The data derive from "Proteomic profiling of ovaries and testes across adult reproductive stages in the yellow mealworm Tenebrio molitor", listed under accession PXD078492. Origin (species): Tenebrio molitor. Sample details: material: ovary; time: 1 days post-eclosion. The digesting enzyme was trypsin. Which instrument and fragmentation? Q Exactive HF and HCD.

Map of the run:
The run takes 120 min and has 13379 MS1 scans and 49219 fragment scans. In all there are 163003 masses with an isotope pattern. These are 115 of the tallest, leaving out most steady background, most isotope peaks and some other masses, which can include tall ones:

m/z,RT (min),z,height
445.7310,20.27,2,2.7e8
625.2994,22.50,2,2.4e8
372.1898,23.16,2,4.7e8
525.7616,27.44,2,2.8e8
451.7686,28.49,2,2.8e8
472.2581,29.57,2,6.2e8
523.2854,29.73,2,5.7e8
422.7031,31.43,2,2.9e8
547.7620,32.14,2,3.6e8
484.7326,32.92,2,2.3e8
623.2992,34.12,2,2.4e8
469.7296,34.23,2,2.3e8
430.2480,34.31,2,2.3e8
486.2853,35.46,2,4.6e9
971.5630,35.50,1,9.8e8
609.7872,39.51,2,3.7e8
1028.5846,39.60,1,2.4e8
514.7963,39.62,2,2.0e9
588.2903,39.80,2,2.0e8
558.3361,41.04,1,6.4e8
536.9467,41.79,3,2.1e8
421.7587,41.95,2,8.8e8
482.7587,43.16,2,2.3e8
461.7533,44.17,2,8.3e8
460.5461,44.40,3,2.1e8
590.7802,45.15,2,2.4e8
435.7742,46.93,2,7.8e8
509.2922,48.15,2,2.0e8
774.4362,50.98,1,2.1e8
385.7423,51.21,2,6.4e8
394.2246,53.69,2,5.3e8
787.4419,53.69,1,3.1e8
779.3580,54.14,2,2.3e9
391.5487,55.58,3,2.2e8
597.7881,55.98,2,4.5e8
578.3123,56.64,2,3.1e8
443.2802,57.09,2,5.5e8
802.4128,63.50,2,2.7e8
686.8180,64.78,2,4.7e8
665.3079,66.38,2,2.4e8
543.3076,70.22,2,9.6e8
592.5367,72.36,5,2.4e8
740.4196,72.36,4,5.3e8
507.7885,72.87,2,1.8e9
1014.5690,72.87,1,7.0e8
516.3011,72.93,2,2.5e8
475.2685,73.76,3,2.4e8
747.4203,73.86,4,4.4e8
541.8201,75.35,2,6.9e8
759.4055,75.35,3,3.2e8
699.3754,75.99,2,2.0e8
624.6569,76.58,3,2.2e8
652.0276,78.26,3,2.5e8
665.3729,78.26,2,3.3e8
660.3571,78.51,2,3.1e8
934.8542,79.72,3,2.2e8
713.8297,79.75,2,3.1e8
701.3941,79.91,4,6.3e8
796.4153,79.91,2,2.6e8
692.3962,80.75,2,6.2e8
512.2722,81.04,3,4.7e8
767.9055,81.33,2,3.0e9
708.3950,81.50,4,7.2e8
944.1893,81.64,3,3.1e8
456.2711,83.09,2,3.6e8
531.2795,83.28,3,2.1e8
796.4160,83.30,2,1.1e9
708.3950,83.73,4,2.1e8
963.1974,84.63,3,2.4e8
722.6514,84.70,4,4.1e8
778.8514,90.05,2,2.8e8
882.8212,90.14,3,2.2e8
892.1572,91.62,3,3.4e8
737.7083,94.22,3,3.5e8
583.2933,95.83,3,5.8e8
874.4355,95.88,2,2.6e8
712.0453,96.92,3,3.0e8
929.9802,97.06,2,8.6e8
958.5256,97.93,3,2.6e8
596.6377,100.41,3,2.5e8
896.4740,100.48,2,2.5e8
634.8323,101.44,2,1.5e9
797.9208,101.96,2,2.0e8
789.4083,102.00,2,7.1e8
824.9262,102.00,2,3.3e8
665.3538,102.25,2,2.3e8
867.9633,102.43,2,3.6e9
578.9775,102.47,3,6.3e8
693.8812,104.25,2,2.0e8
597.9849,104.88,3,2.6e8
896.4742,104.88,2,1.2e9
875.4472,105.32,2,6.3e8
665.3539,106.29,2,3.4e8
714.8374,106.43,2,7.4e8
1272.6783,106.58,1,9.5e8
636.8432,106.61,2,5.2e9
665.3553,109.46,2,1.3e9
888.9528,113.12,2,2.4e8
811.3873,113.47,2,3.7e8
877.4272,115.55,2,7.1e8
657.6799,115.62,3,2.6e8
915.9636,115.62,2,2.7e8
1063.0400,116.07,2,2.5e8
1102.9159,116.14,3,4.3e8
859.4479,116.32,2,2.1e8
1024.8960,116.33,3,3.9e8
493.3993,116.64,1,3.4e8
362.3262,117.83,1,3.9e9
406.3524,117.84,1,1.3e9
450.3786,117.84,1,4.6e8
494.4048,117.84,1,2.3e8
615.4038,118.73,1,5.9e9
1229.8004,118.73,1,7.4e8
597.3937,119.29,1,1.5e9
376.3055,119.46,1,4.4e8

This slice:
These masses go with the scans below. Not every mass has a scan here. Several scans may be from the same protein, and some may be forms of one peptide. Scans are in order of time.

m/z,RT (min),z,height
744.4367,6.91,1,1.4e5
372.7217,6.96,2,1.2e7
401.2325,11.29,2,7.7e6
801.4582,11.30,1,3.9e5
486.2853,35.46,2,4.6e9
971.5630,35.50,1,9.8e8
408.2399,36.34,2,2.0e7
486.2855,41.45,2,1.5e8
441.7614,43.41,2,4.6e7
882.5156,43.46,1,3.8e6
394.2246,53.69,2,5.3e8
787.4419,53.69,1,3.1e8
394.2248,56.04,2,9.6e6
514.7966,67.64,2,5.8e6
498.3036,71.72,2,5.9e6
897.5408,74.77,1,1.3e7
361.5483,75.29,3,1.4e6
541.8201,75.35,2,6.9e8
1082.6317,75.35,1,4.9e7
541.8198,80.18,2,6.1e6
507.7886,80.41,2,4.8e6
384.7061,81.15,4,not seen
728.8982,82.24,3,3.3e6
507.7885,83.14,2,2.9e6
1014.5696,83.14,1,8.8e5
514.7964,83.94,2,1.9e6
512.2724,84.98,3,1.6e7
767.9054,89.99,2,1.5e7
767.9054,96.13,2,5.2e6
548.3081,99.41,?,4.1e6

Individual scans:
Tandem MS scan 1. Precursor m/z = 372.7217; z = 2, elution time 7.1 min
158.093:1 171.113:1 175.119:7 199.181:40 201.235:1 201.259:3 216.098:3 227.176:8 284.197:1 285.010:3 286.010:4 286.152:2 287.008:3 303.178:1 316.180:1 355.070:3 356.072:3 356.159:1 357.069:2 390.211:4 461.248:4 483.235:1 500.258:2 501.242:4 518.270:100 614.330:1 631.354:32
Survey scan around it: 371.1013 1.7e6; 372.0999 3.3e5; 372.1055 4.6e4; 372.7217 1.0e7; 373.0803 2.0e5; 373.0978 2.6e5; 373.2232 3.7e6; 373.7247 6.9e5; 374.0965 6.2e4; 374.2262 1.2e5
Peptide candidates:
  ILGASQR 99%
Source protein: 56 kDa early-staged encapsulation-inducing protein (enp-2, Q9Y1W6)
Peak assignments:
158.093	y1-NH3
171.113	int LG
175.119	y1
199.181	a2
216.098	int SQ
227.176	b2
284.197	b3
286.152	y2-NH3
303.178	y2
316.180	y6²⁺
390.211	y3
461.248	y4
500.258	y5-H2O
501.242	y5-NH3
518.270	y5
614.330	y6-NH3
631.354	y6

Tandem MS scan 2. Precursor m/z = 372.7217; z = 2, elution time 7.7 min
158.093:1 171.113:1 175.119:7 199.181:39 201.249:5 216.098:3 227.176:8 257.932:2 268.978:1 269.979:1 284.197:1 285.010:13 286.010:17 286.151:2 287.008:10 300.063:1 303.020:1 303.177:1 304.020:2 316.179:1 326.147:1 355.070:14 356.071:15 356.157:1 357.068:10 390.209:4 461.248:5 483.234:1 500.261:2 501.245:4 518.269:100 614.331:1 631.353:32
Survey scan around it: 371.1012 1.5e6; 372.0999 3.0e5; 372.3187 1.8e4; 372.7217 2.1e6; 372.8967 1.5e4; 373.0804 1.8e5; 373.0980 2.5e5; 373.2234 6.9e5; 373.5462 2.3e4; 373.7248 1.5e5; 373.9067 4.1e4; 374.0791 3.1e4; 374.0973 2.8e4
Same precursor as scan 1. Recurring here: scan 1's b3, y1, y2, y3, y4, y5, y6 and y6²⁺.
Peptide candidates:
  ILGASQR 99%
Source protein: 56 kDa early-staged encapsulation-inducing protein (enp-2, Q9Y1W6)
Peak assignments:
158.093	y1-NH3
171.113	int LG
175.119	y1
199.181	a2
216.098	int SQ
227.176	b2
284.197	b3
286.151	y2-NH3
303.177	y2
316.179	y6²⁺
390.209	y3
461.248	y4
500.261	y5-H2O
501.245	y5-NH3
518.269	y5
614.331	y6-NH3
631.353	y6

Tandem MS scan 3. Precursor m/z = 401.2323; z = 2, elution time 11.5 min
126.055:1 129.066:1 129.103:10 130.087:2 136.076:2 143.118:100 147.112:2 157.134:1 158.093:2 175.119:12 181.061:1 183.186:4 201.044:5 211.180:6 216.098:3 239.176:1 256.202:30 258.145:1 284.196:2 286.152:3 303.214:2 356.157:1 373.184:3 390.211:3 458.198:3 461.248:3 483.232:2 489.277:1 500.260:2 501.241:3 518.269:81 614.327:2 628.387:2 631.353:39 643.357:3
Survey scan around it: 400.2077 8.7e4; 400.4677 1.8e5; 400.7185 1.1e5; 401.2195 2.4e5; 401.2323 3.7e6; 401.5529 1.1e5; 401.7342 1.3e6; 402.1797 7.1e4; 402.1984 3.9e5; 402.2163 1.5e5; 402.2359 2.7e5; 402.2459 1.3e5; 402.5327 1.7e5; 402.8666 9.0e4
Against scan 1, this peptide measures about 57.02 Da heavier. Shared peaks include scan 1's y1, y3, y4, y5 and y6. Moved by the same mass: scan 1's b2 to 284.196.
Peptide candidates:
  [Carbamidomethyl]-ILGASQR 85%
  another sequence or form 15%
Source protein: 56 kDa early-staged encapsulation-inducing protein (enp-2, Q9Y1W6)
Peak assignments:
129.066	int GA
143.118	a1
158.093	y1-NH3
175.119	y1
216.098	int SQ
256.202	a2
284.196	b2
286.152	y2-NH3
373.184	y3-NH3
390.211	y3
461.248	y4
500.260	y5-H2O
501.241	y5-NH3
518.269	y5
614.327	y6-NH3
631.353	y6

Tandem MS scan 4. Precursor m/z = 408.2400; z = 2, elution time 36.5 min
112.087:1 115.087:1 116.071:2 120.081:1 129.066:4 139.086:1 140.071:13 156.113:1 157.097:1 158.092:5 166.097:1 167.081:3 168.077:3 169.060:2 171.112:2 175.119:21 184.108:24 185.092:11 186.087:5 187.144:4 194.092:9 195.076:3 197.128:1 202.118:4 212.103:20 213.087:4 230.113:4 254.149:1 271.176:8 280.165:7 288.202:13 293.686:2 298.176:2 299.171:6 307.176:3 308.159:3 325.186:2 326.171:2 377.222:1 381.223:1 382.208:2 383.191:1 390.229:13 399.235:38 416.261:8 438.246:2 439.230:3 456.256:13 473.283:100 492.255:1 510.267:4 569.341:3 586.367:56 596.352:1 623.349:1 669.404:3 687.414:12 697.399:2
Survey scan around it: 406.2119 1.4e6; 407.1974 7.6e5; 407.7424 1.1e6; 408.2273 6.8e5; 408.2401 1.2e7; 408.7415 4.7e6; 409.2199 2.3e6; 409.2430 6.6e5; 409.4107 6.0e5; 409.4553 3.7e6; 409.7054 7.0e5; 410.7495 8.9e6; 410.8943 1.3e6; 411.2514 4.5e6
Peptide candidates:
  QTIGQLR 99%
Source protein: 56 kDa early-staged encapsulation-inducing protein (enp-2, Q9Y1W6)
Peak assignments:
112.087	R-NH3 immonium
158.092	y1-NH3
171.112	int IG
175.119	y1
186.087	int GQ
202.118	a2
212.103	b2-H2O
213.087	b2-NH3
230.113	b2
271.176	y2-NH3
288.202	y2
293.686	y5²⁺
299.171	int IGQ
325.186	b3-H2O
326.171	b3-NH3
382.208	b4-H2O
383.191	b4-NH3
399.235	prec-H2O²⁺
416.261	y3
456.256	y4-NH3
473.283	y4
510.267	b5-H2O
569.341	y5-NH3
586.367	y5
623.349	b6-H2O
669.404	y6-H2O
687.414	y6

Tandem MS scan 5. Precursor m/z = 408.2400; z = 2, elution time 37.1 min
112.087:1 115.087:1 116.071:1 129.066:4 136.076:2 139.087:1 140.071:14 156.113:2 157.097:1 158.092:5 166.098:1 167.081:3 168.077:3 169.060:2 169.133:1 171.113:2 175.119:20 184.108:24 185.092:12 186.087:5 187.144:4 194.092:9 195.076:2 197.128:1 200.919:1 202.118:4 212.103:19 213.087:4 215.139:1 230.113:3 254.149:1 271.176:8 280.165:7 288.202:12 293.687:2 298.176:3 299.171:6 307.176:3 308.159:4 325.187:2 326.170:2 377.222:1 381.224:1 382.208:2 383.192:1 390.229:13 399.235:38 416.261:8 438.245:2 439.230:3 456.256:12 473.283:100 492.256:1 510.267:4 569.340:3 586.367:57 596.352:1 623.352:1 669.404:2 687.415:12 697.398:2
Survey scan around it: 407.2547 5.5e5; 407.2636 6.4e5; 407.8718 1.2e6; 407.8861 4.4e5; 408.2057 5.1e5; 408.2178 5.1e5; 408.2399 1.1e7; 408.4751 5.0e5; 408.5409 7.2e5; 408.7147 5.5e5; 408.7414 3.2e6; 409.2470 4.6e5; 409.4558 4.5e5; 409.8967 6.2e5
Same precursor as scan 4. Shared peaks include that scan's b2, y1, y2, y3, y4, y5, y5²⁺ and y6.
Peptide candidates:
  QTIGQLR 99%
Source protein: 56 kDa early-staged encapsulation-inducing protein (enp-2, Q9Y1W6)
Peak assignments:
112.087	R-NH3 immonium
158.092	y1-NH3
171.113	int IG
175.119	y1
186.087	int GQ
187.144	int TI-CO
197.128	int TI-H2O
202.118	a2
212.103	b2-H2O
213.087	b2-NH3
215.139	int TI
230.113	b2
271.176	y2-NH3
288.202	y2
293.687	y5²⁺
299.171	int IGQ
325.187	b3-H2O
326.170	b3-NH3
382.208	b4-H2O
383.192	b4-NH3
399.235	prec-H2O²⁺
416.261	y3
456.256	y4-NH3
473.283	y4
510.267	b5-H2O
569.340	y5-NH3
586.367	y5
623.352	b6-H2O
669.404	y6-H2O
687.415	y6

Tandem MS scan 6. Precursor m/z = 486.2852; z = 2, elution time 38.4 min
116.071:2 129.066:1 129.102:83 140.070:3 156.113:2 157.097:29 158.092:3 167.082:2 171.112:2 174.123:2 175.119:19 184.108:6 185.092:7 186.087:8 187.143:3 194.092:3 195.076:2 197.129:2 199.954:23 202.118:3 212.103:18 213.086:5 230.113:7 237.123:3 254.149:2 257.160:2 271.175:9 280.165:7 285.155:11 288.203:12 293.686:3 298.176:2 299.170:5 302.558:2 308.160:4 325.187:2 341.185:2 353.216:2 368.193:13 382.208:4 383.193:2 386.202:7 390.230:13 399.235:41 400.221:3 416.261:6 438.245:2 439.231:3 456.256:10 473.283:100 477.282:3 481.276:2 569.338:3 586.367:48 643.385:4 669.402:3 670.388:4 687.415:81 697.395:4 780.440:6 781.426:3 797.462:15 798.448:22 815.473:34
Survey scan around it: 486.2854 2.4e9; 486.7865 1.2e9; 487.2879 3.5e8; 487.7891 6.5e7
Relative to scan 4, the neutral mass is about 156.09 Da heavier. Shared peaks include scan 4's y1, y2, y3, y4, y5, y5²⁺ and y6. Moved by the same mass: that scan's b2 to 386.202 (b4 here).
Peptide candidates:
  GVQTIGQLR 99%
Source protein: 56 kDa early-staged encapsulation-inducing protein (enp-2, Q9Y1W6)
Peak assignments:
129.102	a2
157.097	b2
158.092	y1-NH3
171.112	int IG
175.119	y1
186.087	int GQ
202.118	int QT-CO
212.103	int QT-H2O
230.113	int QT
257.160	a3
271.175	y2-NH3
285.155	b3
288.203	y2
293.686	y5²⁺
299.170	int IGQ
368.193	b4-H2O
386.202	b4
399.235	y3-NH3
400.221	int QTIG
416.261	y3
456.256	y4-NH3
473.283	y4
477.282	prec-H2O²⁺
481.276	b5-H2O
569.338	y5-NH3
586.367	y5
669.402	y6-H2O
670.388	y6-NH3
687.415	y6
798.448	y7-NH3
815.473	y7

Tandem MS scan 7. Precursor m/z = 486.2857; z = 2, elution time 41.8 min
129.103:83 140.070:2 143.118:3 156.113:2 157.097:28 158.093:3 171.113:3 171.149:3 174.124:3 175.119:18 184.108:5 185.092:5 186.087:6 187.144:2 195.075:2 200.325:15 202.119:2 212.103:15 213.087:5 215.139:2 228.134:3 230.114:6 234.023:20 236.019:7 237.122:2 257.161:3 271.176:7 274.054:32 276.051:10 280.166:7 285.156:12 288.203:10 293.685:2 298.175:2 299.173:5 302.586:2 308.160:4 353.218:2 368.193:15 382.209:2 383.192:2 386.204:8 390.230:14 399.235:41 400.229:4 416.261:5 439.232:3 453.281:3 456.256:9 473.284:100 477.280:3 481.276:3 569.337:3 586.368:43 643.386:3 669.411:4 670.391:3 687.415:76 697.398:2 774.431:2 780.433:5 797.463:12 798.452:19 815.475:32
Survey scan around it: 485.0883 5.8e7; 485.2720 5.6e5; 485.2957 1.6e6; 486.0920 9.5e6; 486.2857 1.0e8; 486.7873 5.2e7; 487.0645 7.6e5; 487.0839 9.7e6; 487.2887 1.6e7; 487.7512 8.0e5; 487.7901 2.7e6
Same precursor as scan 6, but 3 min later. The peaks in common include that scan's y1, y2, y3, y4, y5, y5²⁺, y6 and y7.
Peptide candidates:
  GVQTIGQLR 99%
Source protein: 56 kDa early-staged encapsulation-inducing protein (enp-2, Q9Y1W6)
Peak assignments:
129.103	a2
143.118	int IG-CO
157.097	b2
158.093	y1-NH3
171.113	int IG
175.119	y1
186.087	int GQ
187.144	int TI-CO
202.119	int QT-CO
212.103	int QT-H2O
215.139	int TI
228.134	int VQ
230.114	int QT
257.161	a3
271.176	y2-NH3
285.156	b3
288.203	y2
293.685	y5²⁺
299.173	int IGQ
368.193	b4-H2O
386.204	b4
399.235	y3-NH3
416.261	y3
456.256	y4-NH3
473.284	y4
477.280	prec-H2O²⁺
481.276	b5-H2O
569.337	y5-NH3
586.368	y5
669.411	y6-H2O
670.391	y6-NH3
687.415	y6
780.433	b8-NH3
798.452	y7-NH3
815.475	y7

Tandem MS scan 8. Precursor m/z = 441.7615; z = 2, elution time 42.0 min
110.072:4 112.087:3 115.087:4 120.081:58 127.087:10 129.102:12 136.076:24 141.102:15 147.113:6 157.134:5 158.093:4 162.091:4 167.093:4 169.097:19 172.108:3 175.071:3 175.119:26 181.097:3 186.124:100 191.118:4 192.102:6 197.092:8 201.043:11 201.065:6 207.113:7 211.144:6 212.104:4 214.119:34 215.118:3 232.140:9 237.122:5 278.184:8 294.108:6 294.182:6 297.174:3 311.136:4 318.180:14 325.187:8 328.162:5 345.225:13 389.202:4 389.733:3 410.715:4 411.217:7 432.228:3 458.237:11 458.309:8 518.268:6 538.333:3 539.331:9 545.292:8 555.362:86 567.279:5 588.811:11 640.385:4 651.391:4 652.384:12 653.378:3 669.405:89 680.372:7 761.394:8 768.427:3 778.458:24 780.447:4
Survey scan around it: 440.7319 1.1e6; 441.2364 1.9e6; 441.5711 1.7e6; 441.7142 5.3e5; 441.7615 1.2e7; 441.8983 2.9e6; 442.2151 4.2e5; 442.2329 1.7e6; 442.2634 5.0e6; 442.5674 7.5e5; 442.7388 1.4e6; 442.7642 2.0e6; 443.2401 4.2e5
Peptide candidates:
  NVNPLLGR 99%
Source protein: 56 kDa early-staged encapsulation-inducing protein (enp-2, Q9Y1W6)
Peak assignments:
112.087	R-NH3 immonium
158.093	y1-NH3
175.119	y1
186.124	a2
197.092	b2-NH3
211.144	int PL
212.104	int NP
214.119	b2
232.140	y2
278.184	y5²⁺
311.136	b3-NH3
325.187	int NPL
328.162	b3
345.225	y3
458.309	y4
538.333	y5-NH3
555.362	y5
652.384	y6-NH3
669.405	y6

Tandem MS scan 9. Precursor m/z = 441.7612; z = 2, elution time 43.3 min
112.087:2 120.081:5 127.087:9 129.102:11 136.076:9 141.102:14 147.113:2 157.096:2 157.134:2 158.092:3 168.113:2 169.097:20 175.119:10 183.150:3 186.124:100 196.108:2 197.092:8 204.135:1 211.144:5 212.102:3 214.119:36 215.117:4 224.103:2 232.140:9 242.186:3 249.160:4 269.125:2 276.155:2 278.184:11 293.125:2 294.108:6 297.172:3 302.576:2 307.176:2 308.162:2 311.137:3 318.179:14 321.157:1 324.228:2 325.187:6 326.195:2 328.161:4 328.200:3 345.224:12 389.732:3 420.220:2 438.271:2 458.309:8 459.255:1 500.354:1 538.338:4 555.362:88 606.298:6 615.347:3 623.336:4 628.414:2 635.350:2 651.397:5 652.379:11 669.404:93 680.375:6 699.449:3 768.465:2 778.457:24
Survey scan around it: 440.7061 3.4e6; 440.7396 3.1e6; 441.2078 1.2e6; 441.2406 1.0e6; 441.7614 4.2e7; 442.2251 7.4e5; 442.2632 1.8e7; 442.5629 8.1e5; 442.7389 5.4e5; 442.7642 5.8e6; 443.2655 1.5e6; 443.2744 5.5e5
The same precursor as scan 8. Shared peaks include scan 8's b3, y1, y2, y3, y4, y5, y5²⁺ and y6.
Peptide candidates:
  NVNPLLGR 99%
Source protein: 56 kDa early-staged encapsulation-inducing protein (enp-2, Q9Y1W6)
Peak assignments:
112.087	R-NH3 immonium
158.092	y1-NH3
175.119	y1
183.150	int PL-CO
186.124	a2
196.108	b2-H2O
197.092	b2-NH3
211.144	int PL
212.102	int NP
214.119	b2
215.117	y2-NH3
232.140	y2
278.184	y5²⁺
311.137	b3-NH3
324.228	int PLL
325.187	int NPL
328.161	b3
328.200	y3-NH3
345.224	y3
438.271	int NPLL
458.309	y4
538.338	y5-NH3
555.362	y5
652.379	y6-NH3
669.404	y6
768.465	y7

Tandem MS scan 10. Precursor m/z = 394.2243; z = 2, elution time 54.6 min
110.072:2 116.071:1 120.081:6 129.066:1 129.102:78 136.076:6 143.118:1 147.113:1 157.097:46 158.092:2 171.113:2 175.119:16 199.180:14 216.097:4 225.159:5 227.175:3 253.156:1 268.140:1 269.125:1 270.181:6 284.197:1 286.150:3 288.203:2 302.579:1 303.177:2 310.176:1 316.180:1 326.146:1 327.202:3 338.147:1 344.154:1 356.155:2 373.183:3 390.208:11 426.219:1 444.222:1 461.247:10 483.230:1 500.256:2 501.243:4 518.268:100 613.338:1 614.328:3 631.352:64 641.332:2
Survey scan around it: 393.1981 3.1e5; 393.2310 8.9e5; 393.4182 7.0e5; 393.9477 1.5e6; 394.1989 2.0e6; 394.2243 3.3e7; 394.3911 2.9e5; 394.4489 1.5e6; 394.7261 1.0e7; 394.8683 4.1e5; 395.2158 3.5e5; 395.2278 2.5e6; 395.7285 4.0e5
Against scan 3, the neutral mass is about 14.02 Da lighter. The peaks in common include that scan's y1, y3, y4, y5 and y6. Moved by the same mass: scan 3's b2 to 270.181.
Peptide candidates:
  [Carbamyl]-ILGASQR 85%
  another sequence or form 15%
Source protein: 56 kDa early-staged encapsulation-inducing protein (enp-2, Q9Y1W6)
Peak assignments:
129.066	int GA
129.102	a1
143.118	int LG-CO
157.097	b1
158.092	y1-NH3
171.113	int LG
175.119	y1
216.097	int SQ
270.181	b2
286.150	y2-NH3
303.177	y2
316.180	y6²⁺
327.202	b3
344.154	int GASQ
373.183	y3-NH3
390.208	y3
444.222	y4-NH3
461.247	y4
500.256	y5-H2O
501.243	y5-NH3
518.268	y5
614.328	y6-NH3
631.352	y6

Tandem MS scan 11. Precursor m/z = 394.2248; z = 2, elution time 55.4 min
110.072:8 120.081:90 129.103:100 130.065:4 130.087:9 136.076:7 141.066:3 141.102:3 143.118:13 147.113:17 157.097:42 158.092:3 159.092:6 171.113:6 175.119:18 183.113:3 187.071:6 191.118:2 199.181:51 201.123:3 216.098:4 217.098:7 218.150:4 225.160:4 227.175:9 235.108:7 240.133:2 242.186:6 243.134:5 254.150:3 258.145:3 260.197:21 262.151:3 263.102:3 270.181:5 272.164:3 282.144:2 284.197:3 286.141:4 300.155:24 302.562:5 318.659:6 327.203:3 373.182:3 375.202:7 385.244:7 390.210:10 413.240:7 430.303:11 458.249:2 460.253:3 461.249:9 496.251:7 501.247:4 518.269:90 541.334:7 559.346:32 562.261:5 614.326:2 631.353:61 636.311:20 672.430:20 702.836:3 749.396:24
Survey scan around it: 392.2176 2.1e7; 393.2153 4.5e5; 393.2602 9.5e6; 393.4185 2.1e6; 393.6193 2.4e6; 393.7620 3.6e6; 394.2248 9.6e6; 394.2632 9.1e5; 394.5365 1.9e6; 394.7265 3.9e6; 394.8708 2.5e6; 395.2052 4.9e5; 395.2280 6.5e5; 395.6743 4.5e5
Same precursor as scan 10. Shared peaks include scan 10's b1, b2, b3, y1, y3, y4, y5 and y6.
Peptide candidates:
  [Carbamyl]-ILGASQR 85%
  another sequence or form 15%
Source protein: 56 kDa early-staged encapsulation-inducing protein (enp-2, Q9Y1W6)
Peak assignments:
129.103	a1
143.118	int LG-CO
157.097	b1
158.092	y1-NH3
171.113	int LG
175.119	y1
216.098	int SQ
242.186	a2
270.181	b2
327.203	b3
373.182	y3-NH3
390.210	y3
461.249	y4
501.247	y5-NH3
518.269	y5
614.326	y6-NH3
631.353	y6

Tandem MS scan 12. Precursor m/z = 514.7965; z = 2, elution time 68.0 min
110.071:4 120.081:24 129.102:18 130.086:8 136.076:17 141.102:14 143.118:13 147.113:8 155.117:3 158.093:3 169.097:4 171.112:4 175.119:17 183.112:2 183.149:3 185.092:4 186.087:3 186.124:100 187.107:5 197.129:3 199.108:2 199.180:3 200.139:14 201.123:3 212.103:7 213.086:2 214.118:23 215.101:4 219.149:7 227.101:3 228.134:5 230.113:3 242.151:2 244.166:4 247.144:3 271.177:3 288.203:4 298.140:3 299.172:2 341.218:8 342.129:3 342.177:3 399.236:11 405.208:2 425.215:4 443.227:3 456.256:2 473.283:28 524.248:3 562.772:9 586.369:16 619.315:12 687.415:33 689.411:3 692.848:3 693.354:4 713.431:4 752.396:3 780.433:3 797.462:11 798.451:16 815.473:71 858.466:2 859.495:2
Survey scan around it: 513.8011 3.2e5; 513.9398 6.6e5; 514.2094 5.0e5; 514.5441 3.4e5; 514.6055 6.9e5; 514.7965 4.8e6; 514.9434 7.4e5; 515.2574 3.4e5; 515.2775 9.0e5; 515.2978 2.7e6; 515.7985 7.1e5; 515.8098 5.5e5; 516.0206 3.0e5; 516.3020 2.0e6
Against scan 7, this peptide measures about 57.02 Da heavier. Shared peaks include that scan's y1, y2, y4, y5, y6 and y7. Shifted by that mass: scan 7's b2 to 214.118, b3 to 342.177, b4 to 443.227.
Peptide candidates:
  [Carbamidomethyl]-GVQTIGQLR 70%
  another sequence or form 30%
Source protein: 56 kDa early-staged encapsulation-inducing protein (enp-2, Q9Y1W6), if the peptide is right
Peak assignments:
143.118	int IG-CO
158.093	y1-NH3
171.112	int IG
175.119	y1
186.087	int GQ
186.124	a2
200.139	int VQ-CO
212.103	int QT-H2O
214.118	b2
228.134	int VQ
230.113	int QT
242.151	int QL
271.177	y2-NH3
288.203	y2
299.172	int IGQ
342.177	b3
399.236	y3-NH3
425.215	b4-H2O
443.227	b4
456.256	y4-NH3
473.283	y4
586.369	y5
687.415	y6
797.462	y7-H2O
798.451	y7-NH3
815.473	y7

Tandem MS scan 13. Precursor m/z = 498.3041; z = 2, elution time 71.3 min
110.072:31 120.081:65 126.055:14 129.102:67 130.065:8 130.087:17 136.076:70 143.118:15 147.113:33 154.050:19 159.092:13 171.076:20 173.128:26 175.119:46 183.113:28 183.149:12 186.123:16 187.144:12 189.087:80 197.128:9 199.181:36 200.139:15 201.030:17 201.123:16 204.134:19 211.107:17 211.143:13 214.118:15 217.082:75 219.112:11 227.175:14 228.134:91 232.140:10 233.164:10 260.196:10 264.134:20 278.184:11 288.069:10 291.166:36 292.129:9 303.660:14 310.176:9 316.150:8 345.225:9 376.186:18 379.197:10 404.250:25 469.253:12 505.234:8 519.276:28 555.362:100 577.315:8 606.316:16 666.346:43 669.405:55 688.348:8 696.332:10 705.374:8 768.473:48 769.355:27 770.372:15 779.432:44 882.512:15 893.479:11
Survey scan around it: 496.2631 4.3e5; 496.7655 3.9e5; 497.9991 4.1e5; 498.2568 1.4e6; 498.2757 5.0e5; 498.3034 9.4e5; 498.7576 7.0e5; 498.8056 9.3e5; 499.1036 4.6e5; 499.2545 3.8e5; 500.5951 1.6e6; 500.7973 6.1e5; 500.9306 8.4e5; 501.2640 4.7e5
Relative to scan 8, this peptide measures about 113.09 Da heavier. Shared peaks include scan 8's y1, y2, y3, y5, y5²⁺ and y6.
Peptide candidates:
  LNVNPLLGR 99%
Source protein: 56 kDa early-staged encapsulation-inducing protein (enp-2, Q9Y1W6)
Peak assignments:
175.119	y1
200.139	a2
211.107	b2-NH3
228.134	b2
232.140	y2
278.184	y5²⁺
310.176	b3-NH3
345.225	y3
555.362	y5
669.405	y6
768.473	y7
882.512	y8

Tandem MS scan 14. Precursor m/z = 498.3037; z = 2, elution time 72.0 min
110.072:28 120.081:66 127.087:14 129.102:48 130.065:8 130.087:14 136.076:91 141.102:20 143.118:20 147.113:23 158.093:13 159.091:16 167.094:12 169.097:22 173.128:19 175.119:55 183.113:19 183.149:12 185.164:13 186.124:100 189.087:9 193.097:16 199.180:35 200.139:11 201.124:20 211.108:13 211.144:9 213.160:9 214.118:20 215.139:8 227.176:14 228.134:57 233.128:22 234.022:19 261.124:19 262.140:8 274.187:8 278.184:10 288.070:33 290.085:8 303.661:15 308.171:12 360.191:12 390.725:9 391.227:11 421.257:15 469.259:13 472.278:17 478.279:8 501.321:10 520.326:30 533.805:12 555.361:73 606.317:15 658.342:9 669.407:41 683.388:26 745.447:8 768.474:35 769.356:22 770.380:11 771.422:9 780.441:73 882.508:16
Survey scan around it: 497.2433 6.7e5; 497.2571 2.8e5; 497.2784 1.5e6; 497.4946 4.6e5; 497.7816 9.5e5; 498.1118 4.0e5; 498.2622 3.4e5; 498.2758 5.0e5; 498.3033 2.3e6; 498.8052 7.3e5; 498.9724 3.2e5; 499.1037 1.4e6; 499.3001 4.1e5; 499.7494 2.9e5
Same precursor as scan 13. Shared peaks include scan 13's b2, y1, y5, y5²⁺, y6, y7 and y8.
Peptide candidates:
  LNVNPLLGR 99%
Source protein: 56 kDa early-staged encapsulation-inducing protein (enp-2, Q9Y1W6)
Peak assignments:
158.093	y1-NH3
175.119	y1
200.139	a2
211.108	b2-NH3
228.134	b2
278.184	y5²⁺
555.361	y5
669.407	y6
768.474	y7
882.508	y8

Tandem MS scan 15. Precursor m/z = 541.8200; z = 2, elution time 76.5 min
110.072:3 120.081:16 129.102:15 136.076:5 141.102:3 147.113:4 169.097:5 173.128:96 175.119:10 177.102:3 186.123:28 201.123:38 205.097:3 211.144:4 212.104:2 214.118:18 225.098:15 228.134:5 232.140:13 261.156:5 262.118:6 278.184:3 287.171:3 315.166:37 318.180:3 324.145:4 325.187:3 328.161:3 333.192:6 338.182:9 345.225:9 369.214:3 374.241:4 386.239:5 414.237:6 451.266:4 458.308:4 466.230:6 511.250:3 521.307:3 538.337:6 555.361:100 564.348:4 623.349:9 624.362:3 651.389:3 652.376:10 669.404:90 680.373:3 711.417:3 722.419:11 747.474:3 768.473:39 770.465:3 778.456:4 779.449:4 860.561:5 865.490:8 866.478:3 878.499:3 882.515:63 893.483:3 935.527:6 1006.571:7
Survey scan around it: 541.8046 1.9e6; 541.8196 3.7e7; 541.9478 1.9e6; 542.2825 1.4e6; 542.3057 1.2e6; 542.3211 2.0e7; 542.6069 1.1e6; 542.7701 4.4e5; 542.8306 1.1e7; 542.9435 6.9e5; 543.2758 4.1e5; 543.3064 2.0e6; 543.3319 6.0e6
Compared with scan 13, this peptide measures about 87.03 Da heavier. Shared peaks include that scan's y1, y2, y3, y5, y5²⁺, y6, y7 and y8. Shifted by that mass: scan 13's b2 to 315.166 (b3 here).
Peptide candidates:
  SLNVNPLLGR 99%
Source protein: 56 kDa early-staged encapsulation-inducing protein (enp-2, Q9Y1W6)
Peak assignments:
173.128	a2
175.119	y1
186.123	int NV-CO
201.123	b2
211.144	int PL
212.104	int NP
214.118	int NV
228.134	int LN
232.140	y2
278.184	y5²⁺
287.171	a3
315.166	b3
325.187	int NPL
328.161	int NVN
345.225	y3
386.239	a4
414.237	b4
458.308	y4
511.250	b5-NH3
538.337	y5-NH3
555.361	y5
652.376	y6-NH3
669.404	y6
768.473	y7
865.490	y8-NH3
882.515	y8

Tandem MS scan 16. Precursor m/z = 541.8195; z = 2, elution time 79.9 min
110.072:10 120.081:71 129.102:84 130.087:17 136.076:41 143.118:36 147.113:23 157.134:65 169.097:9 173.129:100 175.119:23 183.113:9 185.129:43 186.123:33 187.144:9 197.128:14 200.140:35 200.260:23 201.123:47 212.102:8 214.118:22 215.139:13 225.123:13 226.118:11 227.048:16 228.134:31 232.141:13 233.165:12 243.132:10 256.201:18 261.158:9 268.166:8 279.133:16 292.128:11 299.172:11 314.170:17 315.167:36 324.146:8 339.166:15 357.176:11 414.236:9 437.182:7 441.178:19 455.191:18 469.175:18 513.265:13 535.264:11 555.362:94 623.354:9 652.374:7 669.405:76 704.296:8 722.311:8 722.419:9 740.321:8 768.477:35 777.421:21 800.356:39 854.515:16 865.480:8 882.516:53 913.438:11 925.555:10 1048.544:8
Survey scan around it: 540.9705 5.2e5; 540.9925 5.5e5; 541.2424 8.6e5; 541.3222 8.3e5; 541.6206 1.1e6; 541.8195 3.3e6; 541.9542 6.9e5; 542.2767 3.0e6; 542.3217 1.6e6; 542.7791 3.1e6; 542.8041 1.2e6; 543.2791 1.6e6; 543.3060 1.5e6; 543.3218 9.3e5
Same precursor as scan 15, but 3 min later. Shared peaks include that scan's b3, b4, y1, y2, y5, y6, y7 and y8.
Peptide candidates:
  SLNVNPLLGR 99%
Source protein: 56 kDa early-staged encapsulation-inducing protein (enp-2, Q9Y1W6)
Peak assignments:
173.129	a2
175.119	y1
183.113	b2-H2O
201.123	b2
232.141	y2
315.167	b3
414.236	b4
555.362	y5
652.374	y6-NH3
669.405	y6
768.477	y7
882.516	y8

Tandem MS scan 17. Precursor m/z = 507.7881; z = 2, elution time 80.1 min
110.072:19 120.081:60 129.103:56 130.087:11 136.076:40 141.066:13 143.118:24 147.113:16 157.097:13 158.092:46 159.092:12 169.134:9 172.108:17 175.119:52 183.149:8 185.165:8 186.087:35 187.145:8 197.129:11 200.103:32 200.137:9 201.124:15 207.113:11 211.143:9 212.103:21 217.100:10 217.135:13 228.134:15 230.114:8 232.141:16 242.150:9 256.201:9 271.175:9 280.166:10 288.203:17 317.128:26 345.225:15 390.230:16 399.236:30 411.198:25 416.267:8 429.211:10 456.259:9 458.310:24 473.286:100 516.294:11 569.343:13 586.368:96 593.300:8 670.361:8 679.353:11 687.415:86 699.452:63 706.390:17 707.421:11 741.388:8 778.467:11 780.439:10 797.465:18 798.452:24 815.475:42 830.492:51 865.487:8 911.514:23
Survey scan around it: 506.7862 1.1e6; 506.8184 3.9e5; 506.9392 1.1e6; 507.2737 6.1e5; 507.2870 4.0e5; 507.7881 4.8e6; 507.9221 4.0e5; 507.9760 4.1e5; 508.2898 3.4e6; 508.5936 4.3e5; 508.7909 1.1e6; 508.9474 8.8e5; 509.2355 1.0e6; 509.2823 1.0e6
Relative to scan 7, this peptide measures about 43.00 Da heavier. The peaks in common include scan 7's y1, y2, y3, y4, y5, y6 and y7. Moved by the same mass: that scan's b2 to 200.103, b4 to 429.211.
Peptide candidates:
  [Carbamyl]-GVQTIGQLR 90%
Source protein: 56 kDa early-staged encapsulation-inducing protein (enp-2, Q9Y1W6)
Peak assignments:
158.092	y1-NH3
172.108	a2
175.119	y1
186.087	int GQ
200.103	b2
212.103	int QT-H2O
228.134	int VQ
230.114	int QT
242.150	int QL
271.175	y2-NH3
288.203	y2
399.236	y3-NH3
411.198	b4-H2O
416.267	y3
429.211	b4
456.259	y4-NH3
473.286	y4
569.343	y5-NH3
586.368	y5
687.415	y6
797.465	y7-H2O
798.452	y7-NH3
815.475	y7

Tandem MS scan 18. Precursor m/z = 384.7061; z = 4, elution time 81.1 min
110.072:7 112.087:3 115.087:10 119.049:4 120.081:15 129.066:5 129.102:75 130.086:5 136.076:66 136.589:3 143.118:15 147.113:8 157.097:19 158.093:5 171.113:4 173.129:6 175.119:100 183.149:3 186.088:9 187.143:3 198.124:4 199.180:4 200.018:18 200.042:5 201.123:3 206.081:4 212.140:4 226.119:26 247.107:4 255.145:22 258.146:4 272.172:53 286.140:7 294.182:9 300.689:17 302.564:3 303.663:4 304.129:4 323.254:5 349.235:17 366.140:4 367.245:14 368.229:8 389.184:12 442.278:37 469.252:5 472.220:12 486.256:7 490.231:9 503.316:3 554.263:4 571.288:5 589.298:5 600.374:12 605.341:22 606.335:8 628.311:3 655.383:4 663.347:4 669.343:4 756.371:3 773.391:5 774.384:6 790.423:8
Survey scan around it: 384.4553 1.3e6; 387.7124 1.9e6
Peptide candidates:
  GVPQYTVGQYGIPR with an M+1 precursor 90%
Source protein: 56 kDa early-staged encapsulation-inducing protein (enp-2, Q9Y1W6)
Peak assignments:
112.087	R-NH3 immonium
129.102	a2
136.076	Y immonium
136.589	y2²⁺
143.118	int GI-CO
157.097	b2
158.093	y1-NH3
171.113	int GI
173.129	int TV-CO
175.119	y1
186.088	int GQ
198.124	int PQ-CO
201.123	int TV
226.119	int PQ
255.145	y2-NH3
258.146	int TVG
272.172	y2
367.245	y3-H2O
368.229	y3-NH3
389.184	int PQY
442.278	y4
490.231	int PQYT
589.298	int PQYTV
605.341	y5
628.311	b6-H2O
773.391	y7-NH3
790.423	y7

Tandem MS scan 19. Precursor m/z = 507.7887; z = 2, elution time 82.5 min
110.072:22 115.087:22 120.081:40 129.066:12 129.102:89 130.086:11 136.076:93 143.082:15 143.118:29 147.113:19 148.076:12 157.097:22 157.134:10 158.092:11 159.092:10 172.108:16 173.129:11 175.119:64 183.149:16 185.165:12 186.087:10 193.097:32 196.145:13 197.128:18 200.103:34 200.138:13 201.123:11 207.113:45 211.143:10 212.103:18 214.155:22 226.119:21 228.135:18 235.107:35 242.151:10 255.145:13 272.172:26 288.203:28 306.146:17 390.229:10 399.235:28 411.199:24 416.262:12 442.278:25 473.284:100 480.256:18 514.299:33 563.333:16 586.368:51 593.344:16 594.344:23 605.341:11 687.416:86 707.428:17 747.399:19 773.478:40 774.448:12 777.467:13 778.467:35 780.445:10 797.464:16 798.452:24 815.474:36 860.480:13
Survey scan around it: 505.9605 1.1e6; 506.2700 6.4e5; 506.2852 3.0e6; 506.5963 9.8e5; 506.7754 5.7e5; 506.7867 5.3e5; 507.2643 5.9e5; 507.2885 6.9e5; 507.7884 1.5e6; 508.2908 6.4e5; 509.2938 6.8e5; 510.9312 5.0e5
Same precursor as scan 17, but 2 min later. The peaks in common include scan 17's b2, y1, y2, y3, y4, y5, y6 and y7.
Peptide candidates:
  [Carbamyl]-GVQTIGQLR 85%
  another sequence or form 15%
Source protein: 56 kDa early-staged encapsulation-inducing protein (enp-2, Q9Y1W6)
Peak assignments:
158.092	y1-NH3
172.108	a2
175.119	y1
200.103	b2
288.203	y2
399.235	y3-NH3
411.199	b4-H2O
416.262	y3
473.284	y4
586.368	y5
687.416	y6
797.464	y7-H2O
798.452	y7-NH3
815.474	y7

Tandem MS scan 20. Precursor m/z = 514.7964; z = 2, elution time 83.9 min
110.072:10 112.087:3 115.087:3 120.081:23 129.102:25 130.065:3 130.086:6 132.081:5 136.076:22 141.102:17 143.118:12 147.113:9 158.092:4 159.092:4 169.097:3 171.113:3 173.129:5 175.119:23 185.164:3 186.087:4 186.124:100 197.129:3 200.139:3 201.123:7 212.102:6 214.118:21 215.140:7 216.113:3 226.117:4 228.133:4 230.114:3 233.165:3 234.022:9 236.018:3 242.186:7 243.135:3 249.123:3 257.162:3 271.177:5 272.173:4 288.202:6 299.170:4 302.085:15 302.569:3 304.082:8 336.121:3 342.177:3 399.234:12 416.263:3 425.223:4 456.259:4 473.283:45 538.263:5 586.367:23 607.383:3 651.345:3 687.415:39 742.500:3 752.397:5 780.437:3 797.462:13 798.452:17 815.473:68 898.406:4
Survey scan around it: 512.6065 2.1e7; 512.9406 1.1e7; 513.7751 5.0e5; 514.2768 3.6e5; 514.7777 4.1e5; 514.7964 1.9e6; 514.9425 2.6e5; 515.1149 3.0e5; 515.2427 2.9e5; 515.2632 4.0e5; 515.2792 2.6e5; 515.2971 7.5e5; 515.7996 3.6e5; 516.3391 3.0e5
Against scan 7, this peptide measures about 57.02 Da heavier. Recurring here: scan 7's y1, y2, y3, y4, y5, y6 and y7. Moved by the same mass: that scan's b2 to 214.118, b3 to 342.177.
Peptide candidates:
  [Carbamidomethyl]-GVQTIGQLR 70%
  another sequence or form 30%
Source protein: 56 kDa early-staged encapsulation-inducing protein (enp-2, Q9Y1W6), if the peptide is right
Peak assignments:
112.087	R-NH3 immonium
143.118	int IG-CO
158.092	y1-NH3
171.113	int IG
175.119	y1
186.087	int GQ
186.124	a2
197.129	int TI-H2O
200.139	int VQ-CO
212.102	int QT-H2O
214.118	b2
215.140	int TI
228.133	int VQ
230.114	int QT
271.177	y2-NH3
288.202	y2
299.170	int IGQ
342.177	b3
399.234	y3-NH3
416.263	y3
456.259	y4-NH3
473.283	y4
586.367	y5
687.415	y6
797.462	y7-H2O
798.452	y7-NH3
815.473	y7

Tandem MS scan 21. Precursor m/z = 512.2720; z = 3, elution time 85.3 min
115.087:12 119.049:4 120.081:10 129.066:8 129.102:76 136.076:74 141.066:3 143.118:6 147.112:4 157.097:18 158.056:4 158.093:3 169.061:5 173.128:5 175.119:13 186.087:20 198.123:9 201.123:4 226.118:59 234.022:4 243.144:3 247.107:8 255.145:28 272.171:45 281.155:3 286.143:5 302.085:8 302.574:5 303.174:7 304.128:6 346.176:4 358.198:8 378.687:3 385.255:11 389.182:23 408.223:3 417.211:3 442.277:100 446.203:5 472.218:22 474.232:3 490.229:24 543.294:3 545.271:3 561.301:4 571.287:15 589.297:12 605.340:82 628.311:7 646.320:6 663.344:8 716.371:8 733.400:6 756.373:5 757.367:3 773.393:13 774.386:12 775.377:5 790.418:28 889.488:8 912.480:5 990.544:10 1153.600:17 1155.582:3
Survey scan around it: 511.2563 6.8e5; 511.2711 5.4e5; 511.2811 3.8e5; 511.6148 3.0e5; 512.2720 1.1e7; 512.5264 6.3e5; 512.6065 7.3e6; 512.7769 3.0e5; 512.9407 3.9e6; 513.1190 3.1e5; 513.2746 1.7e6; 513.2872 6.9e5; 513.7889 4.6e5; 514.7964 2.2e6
Peptide candidates:
  GVPQYTVGQYGIPR 99%
Source protein: 56 kDa early-staged encapsulation-inducing protein (enp-2, Q9Y1W6)
Peak assignments:
129.102	a2
136.076	Y immonium
157.097	b2
158.093	y1-NH3
173.128	int TV-CO
175.119	y1
186.087	int GQ
198.123	int PQ-CO
201.123	int TV
226.118	int PQ
255.145	y2-NH3
272.171	y2
303.174	y5²⁺
385.255	y3
389.182	int PQY
442.277	y4
490.229	int PQYT
545.271	b5
589.297	int PQYTV
605.340	y5
628.311	b6-H2O
646.320	b6
716.371	y6-NH3
733.400	y6
773.393	y7-NH3
790.418	y7
889.488	y8
990.544	y9
1153.600	y10

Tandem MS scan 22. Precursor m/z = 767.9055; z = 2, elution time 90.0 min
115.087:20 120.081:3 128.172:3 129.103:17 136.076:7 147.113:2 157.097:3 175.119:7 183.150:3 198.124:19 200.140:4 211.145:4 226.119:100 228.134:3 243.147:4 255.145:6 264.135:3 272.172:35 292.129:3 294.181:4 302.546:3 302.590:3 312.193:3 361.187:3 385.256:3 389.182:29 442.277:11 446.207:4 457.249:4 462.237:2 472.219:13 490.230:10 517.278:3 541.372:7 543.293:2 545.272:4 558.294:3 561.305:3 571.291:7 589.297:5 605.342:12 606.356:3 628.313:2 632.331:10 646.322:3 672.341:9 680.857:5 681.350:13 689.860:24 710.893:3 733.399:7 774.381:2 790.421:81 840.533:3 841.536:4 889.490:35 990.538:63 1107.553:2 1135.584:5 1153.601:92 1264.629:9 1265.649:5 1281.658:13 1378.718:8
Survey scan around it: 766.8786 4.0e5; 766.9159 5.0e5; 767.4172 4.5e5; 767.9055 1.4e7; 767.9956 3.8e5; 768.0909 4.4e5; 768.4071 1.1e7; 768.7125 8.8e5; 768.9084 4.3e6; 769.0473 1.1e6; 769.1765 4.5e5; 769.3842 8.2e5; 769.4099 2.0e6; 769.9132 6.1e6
The same neutral mass as scan 21, at another charge, but 5 min later. Shared peaks include scan 21's y3, y4, y5, y6, y7, y8, y9 and y10.
Peptide candidates:
  GVPQYTVGQYGIPR 99%
Source protein: 56 kDa early-staged encapsulation-inducing protein (enp-2, Q9Y1W6)
Peak assignments:
129.103	a2
136.076	Y immonium
157.097	b2
175.119	y1
183.150	int IP-CO
198.124	int PQ-CO
211.145	int IP
226.119	int PQ
255.145	y2-NH3
264.135	int QY-CO
272.172	y2
292.129	int QY
385.256	y3
389.182	int PQY
442.277	y4
462.237	int QYGI
490.230	int PQYT
517.278	a5
545.272	b5
589.297	int PQYTV
605.342	y5
628.313	b6-H2O
632.331	y11-H2O²⁺
646.322	b6
680.857	y12-H2O²⁺
681.350	y12-NH3²⁺
689.860	y12²⁺
733.399	y6
790.421	y7
889.490	y8
990.538	y9
1135.584	y10-H2O
1153.601	y10
1264.629	y11-NH3
1281.658	y11
1378.718	y12

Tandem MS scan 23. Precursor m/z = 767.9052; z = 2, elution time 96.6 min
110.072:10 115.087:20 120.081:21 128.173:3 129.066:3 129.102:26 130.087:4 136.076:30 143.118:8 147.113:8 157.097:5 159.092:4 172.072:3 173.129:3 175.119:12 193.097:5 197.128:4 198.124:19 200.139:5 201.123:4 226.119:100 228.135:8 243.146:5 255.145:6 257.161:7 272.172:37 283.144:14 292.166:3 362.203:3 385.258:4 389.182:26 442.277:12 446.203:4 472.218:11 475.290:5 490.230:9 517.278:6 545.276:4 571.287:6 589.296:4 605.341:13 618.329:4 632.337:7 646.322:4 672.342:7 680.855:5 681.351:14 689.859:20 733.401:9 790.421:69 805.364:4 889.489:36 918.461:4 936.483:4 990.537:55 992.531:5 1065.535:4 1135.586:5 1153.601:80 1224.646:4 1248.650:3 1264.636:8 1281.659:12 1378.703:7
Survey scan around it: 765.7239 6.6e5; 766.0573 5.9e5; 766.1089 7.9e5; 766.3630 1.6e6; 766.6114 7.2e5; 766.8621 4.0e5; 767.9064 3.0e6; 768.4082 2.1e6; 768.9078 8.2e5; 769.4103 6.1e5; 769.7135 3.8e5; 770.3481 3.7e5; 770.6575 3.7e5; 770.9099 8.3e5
Same precursor as scan 22, but 7 min later. The peaks in common include that scan's y6, y7, y8, y9, y10, y11, y12 and y12²⁺.
Peptide candidates:
  GVPQYTVGQYGIPR 99%
Source protein: 56 kDa early-staged encapsulation-inducing protein (enp-2, Q9Y1W6)
Peak assignments:
129.102	a2
136.076	Y immonium
157.097	b2
173.129	int TV-CO
175.119	y1
197.128	int VP
198.124	int PQ-CO
201.123	int TV
226.119	int PQ
255.145	y2-NH3
272.172	y2
385.258	y3
389.182	int PQY
442.277	y4
490.230	int PQYT
517.278	a5
545.276	b5
589.296	int PQYTV
605.341	y5
618.329	a6
646.322	b6
680.855	y12-H2O²⁺
681.351	y12-NH3²⁺
689.859	y12²⁺
733.401	y6
790.421	y7
889.489	y8
990.537	y9
1135.586	y10-H2O
1153.601	y10
1264.636	y11-NH3
1281.659	y11
1378.703	y12

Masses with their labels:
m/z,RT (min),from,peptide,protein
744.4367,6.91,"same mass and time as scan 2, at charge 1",ILGASQR,enp-2
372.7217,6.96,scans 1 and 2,ILGASQR,enp-2
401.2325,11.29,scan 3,[Carbamidomethyl]-ILGASQR,enp-2
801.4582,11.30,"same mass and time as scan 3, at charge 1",[Carbamidomethyl]-ILGASQR,enp-2
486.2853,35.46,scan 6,GVQTIGQLR,enp-2
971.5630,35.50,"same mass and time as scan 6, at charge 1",GVQTIGQLR,enp-2
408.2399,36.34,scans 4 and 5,QTIGQLR,enp-2
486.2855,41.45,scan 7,GVQTIGQLR,enp-2
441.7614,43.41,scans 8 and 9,NVNPLLGR,enp-2
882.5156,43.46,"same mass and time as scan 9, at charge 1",NVNPLLGR,enp-2
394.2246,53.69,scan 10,[Carbamyl]-ILGASQR,enp-2
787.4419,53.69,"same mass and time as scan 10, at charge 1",[Carbamyl]-ILGASQR,enp-2
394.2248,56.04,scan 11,[Carbamyl]-ILGASQR,enp-2
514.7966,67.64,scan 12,[Carbamidomethyl]-GVQTIGQLR (uncertain),"enp-2, if the peptide is right"
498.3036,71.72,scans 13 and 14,LNVNPLLGR,enp-2
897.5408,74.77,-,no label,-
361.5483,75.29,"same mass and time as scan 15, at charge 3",SLNVNPLLGR,enp-2
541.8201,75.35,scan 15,SLNVNPLLGR,enp-2
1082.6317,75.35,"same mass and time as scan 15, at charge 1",SLNVNPLLGR,enp-2
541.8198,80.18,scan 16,SLNVNPLLGR,enp-2
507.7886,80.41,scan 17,[Carbamyl]-GVQTIGQLR,enp-2
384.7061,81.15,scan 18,GVPQYTVGQYGIPR with an M+1 precursor,enp-2
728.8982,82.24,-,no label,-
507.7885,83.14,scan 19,[Carbamyl]-GVQTIGQLR,enp-2
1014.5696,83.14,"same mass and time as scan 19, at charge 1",[Carbamyl]-GVQTIGQLR,enp-2
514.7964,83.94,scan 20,[Carbamidomethyl]-GVQTIGQLR (uncertain),"enp-2, if the peptide is right"
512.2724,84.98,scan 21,GVPQYTVGQYGIPR,enp-2
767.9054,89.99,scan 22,GVPQYTVGQYGIPR,enp-2
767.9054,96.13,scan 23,GVPQYTVGQYGIPR,enp-2
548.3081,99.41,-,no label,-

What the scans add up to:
- Scans 1, 2, 3, 4, 5, 6, 7, 8, 9, 10, 11, 13, 14, 15, 16, 17, 18, 19, 21, 22 and 23: 7 peptides of 56 kDa early-staged encapsulation-inducing protein (enp-2, Q9Y1W6). These scans cover residues 304-320, 489-497 and 507-520 of its 579 residues. Scans 12 and 20 may belong here too.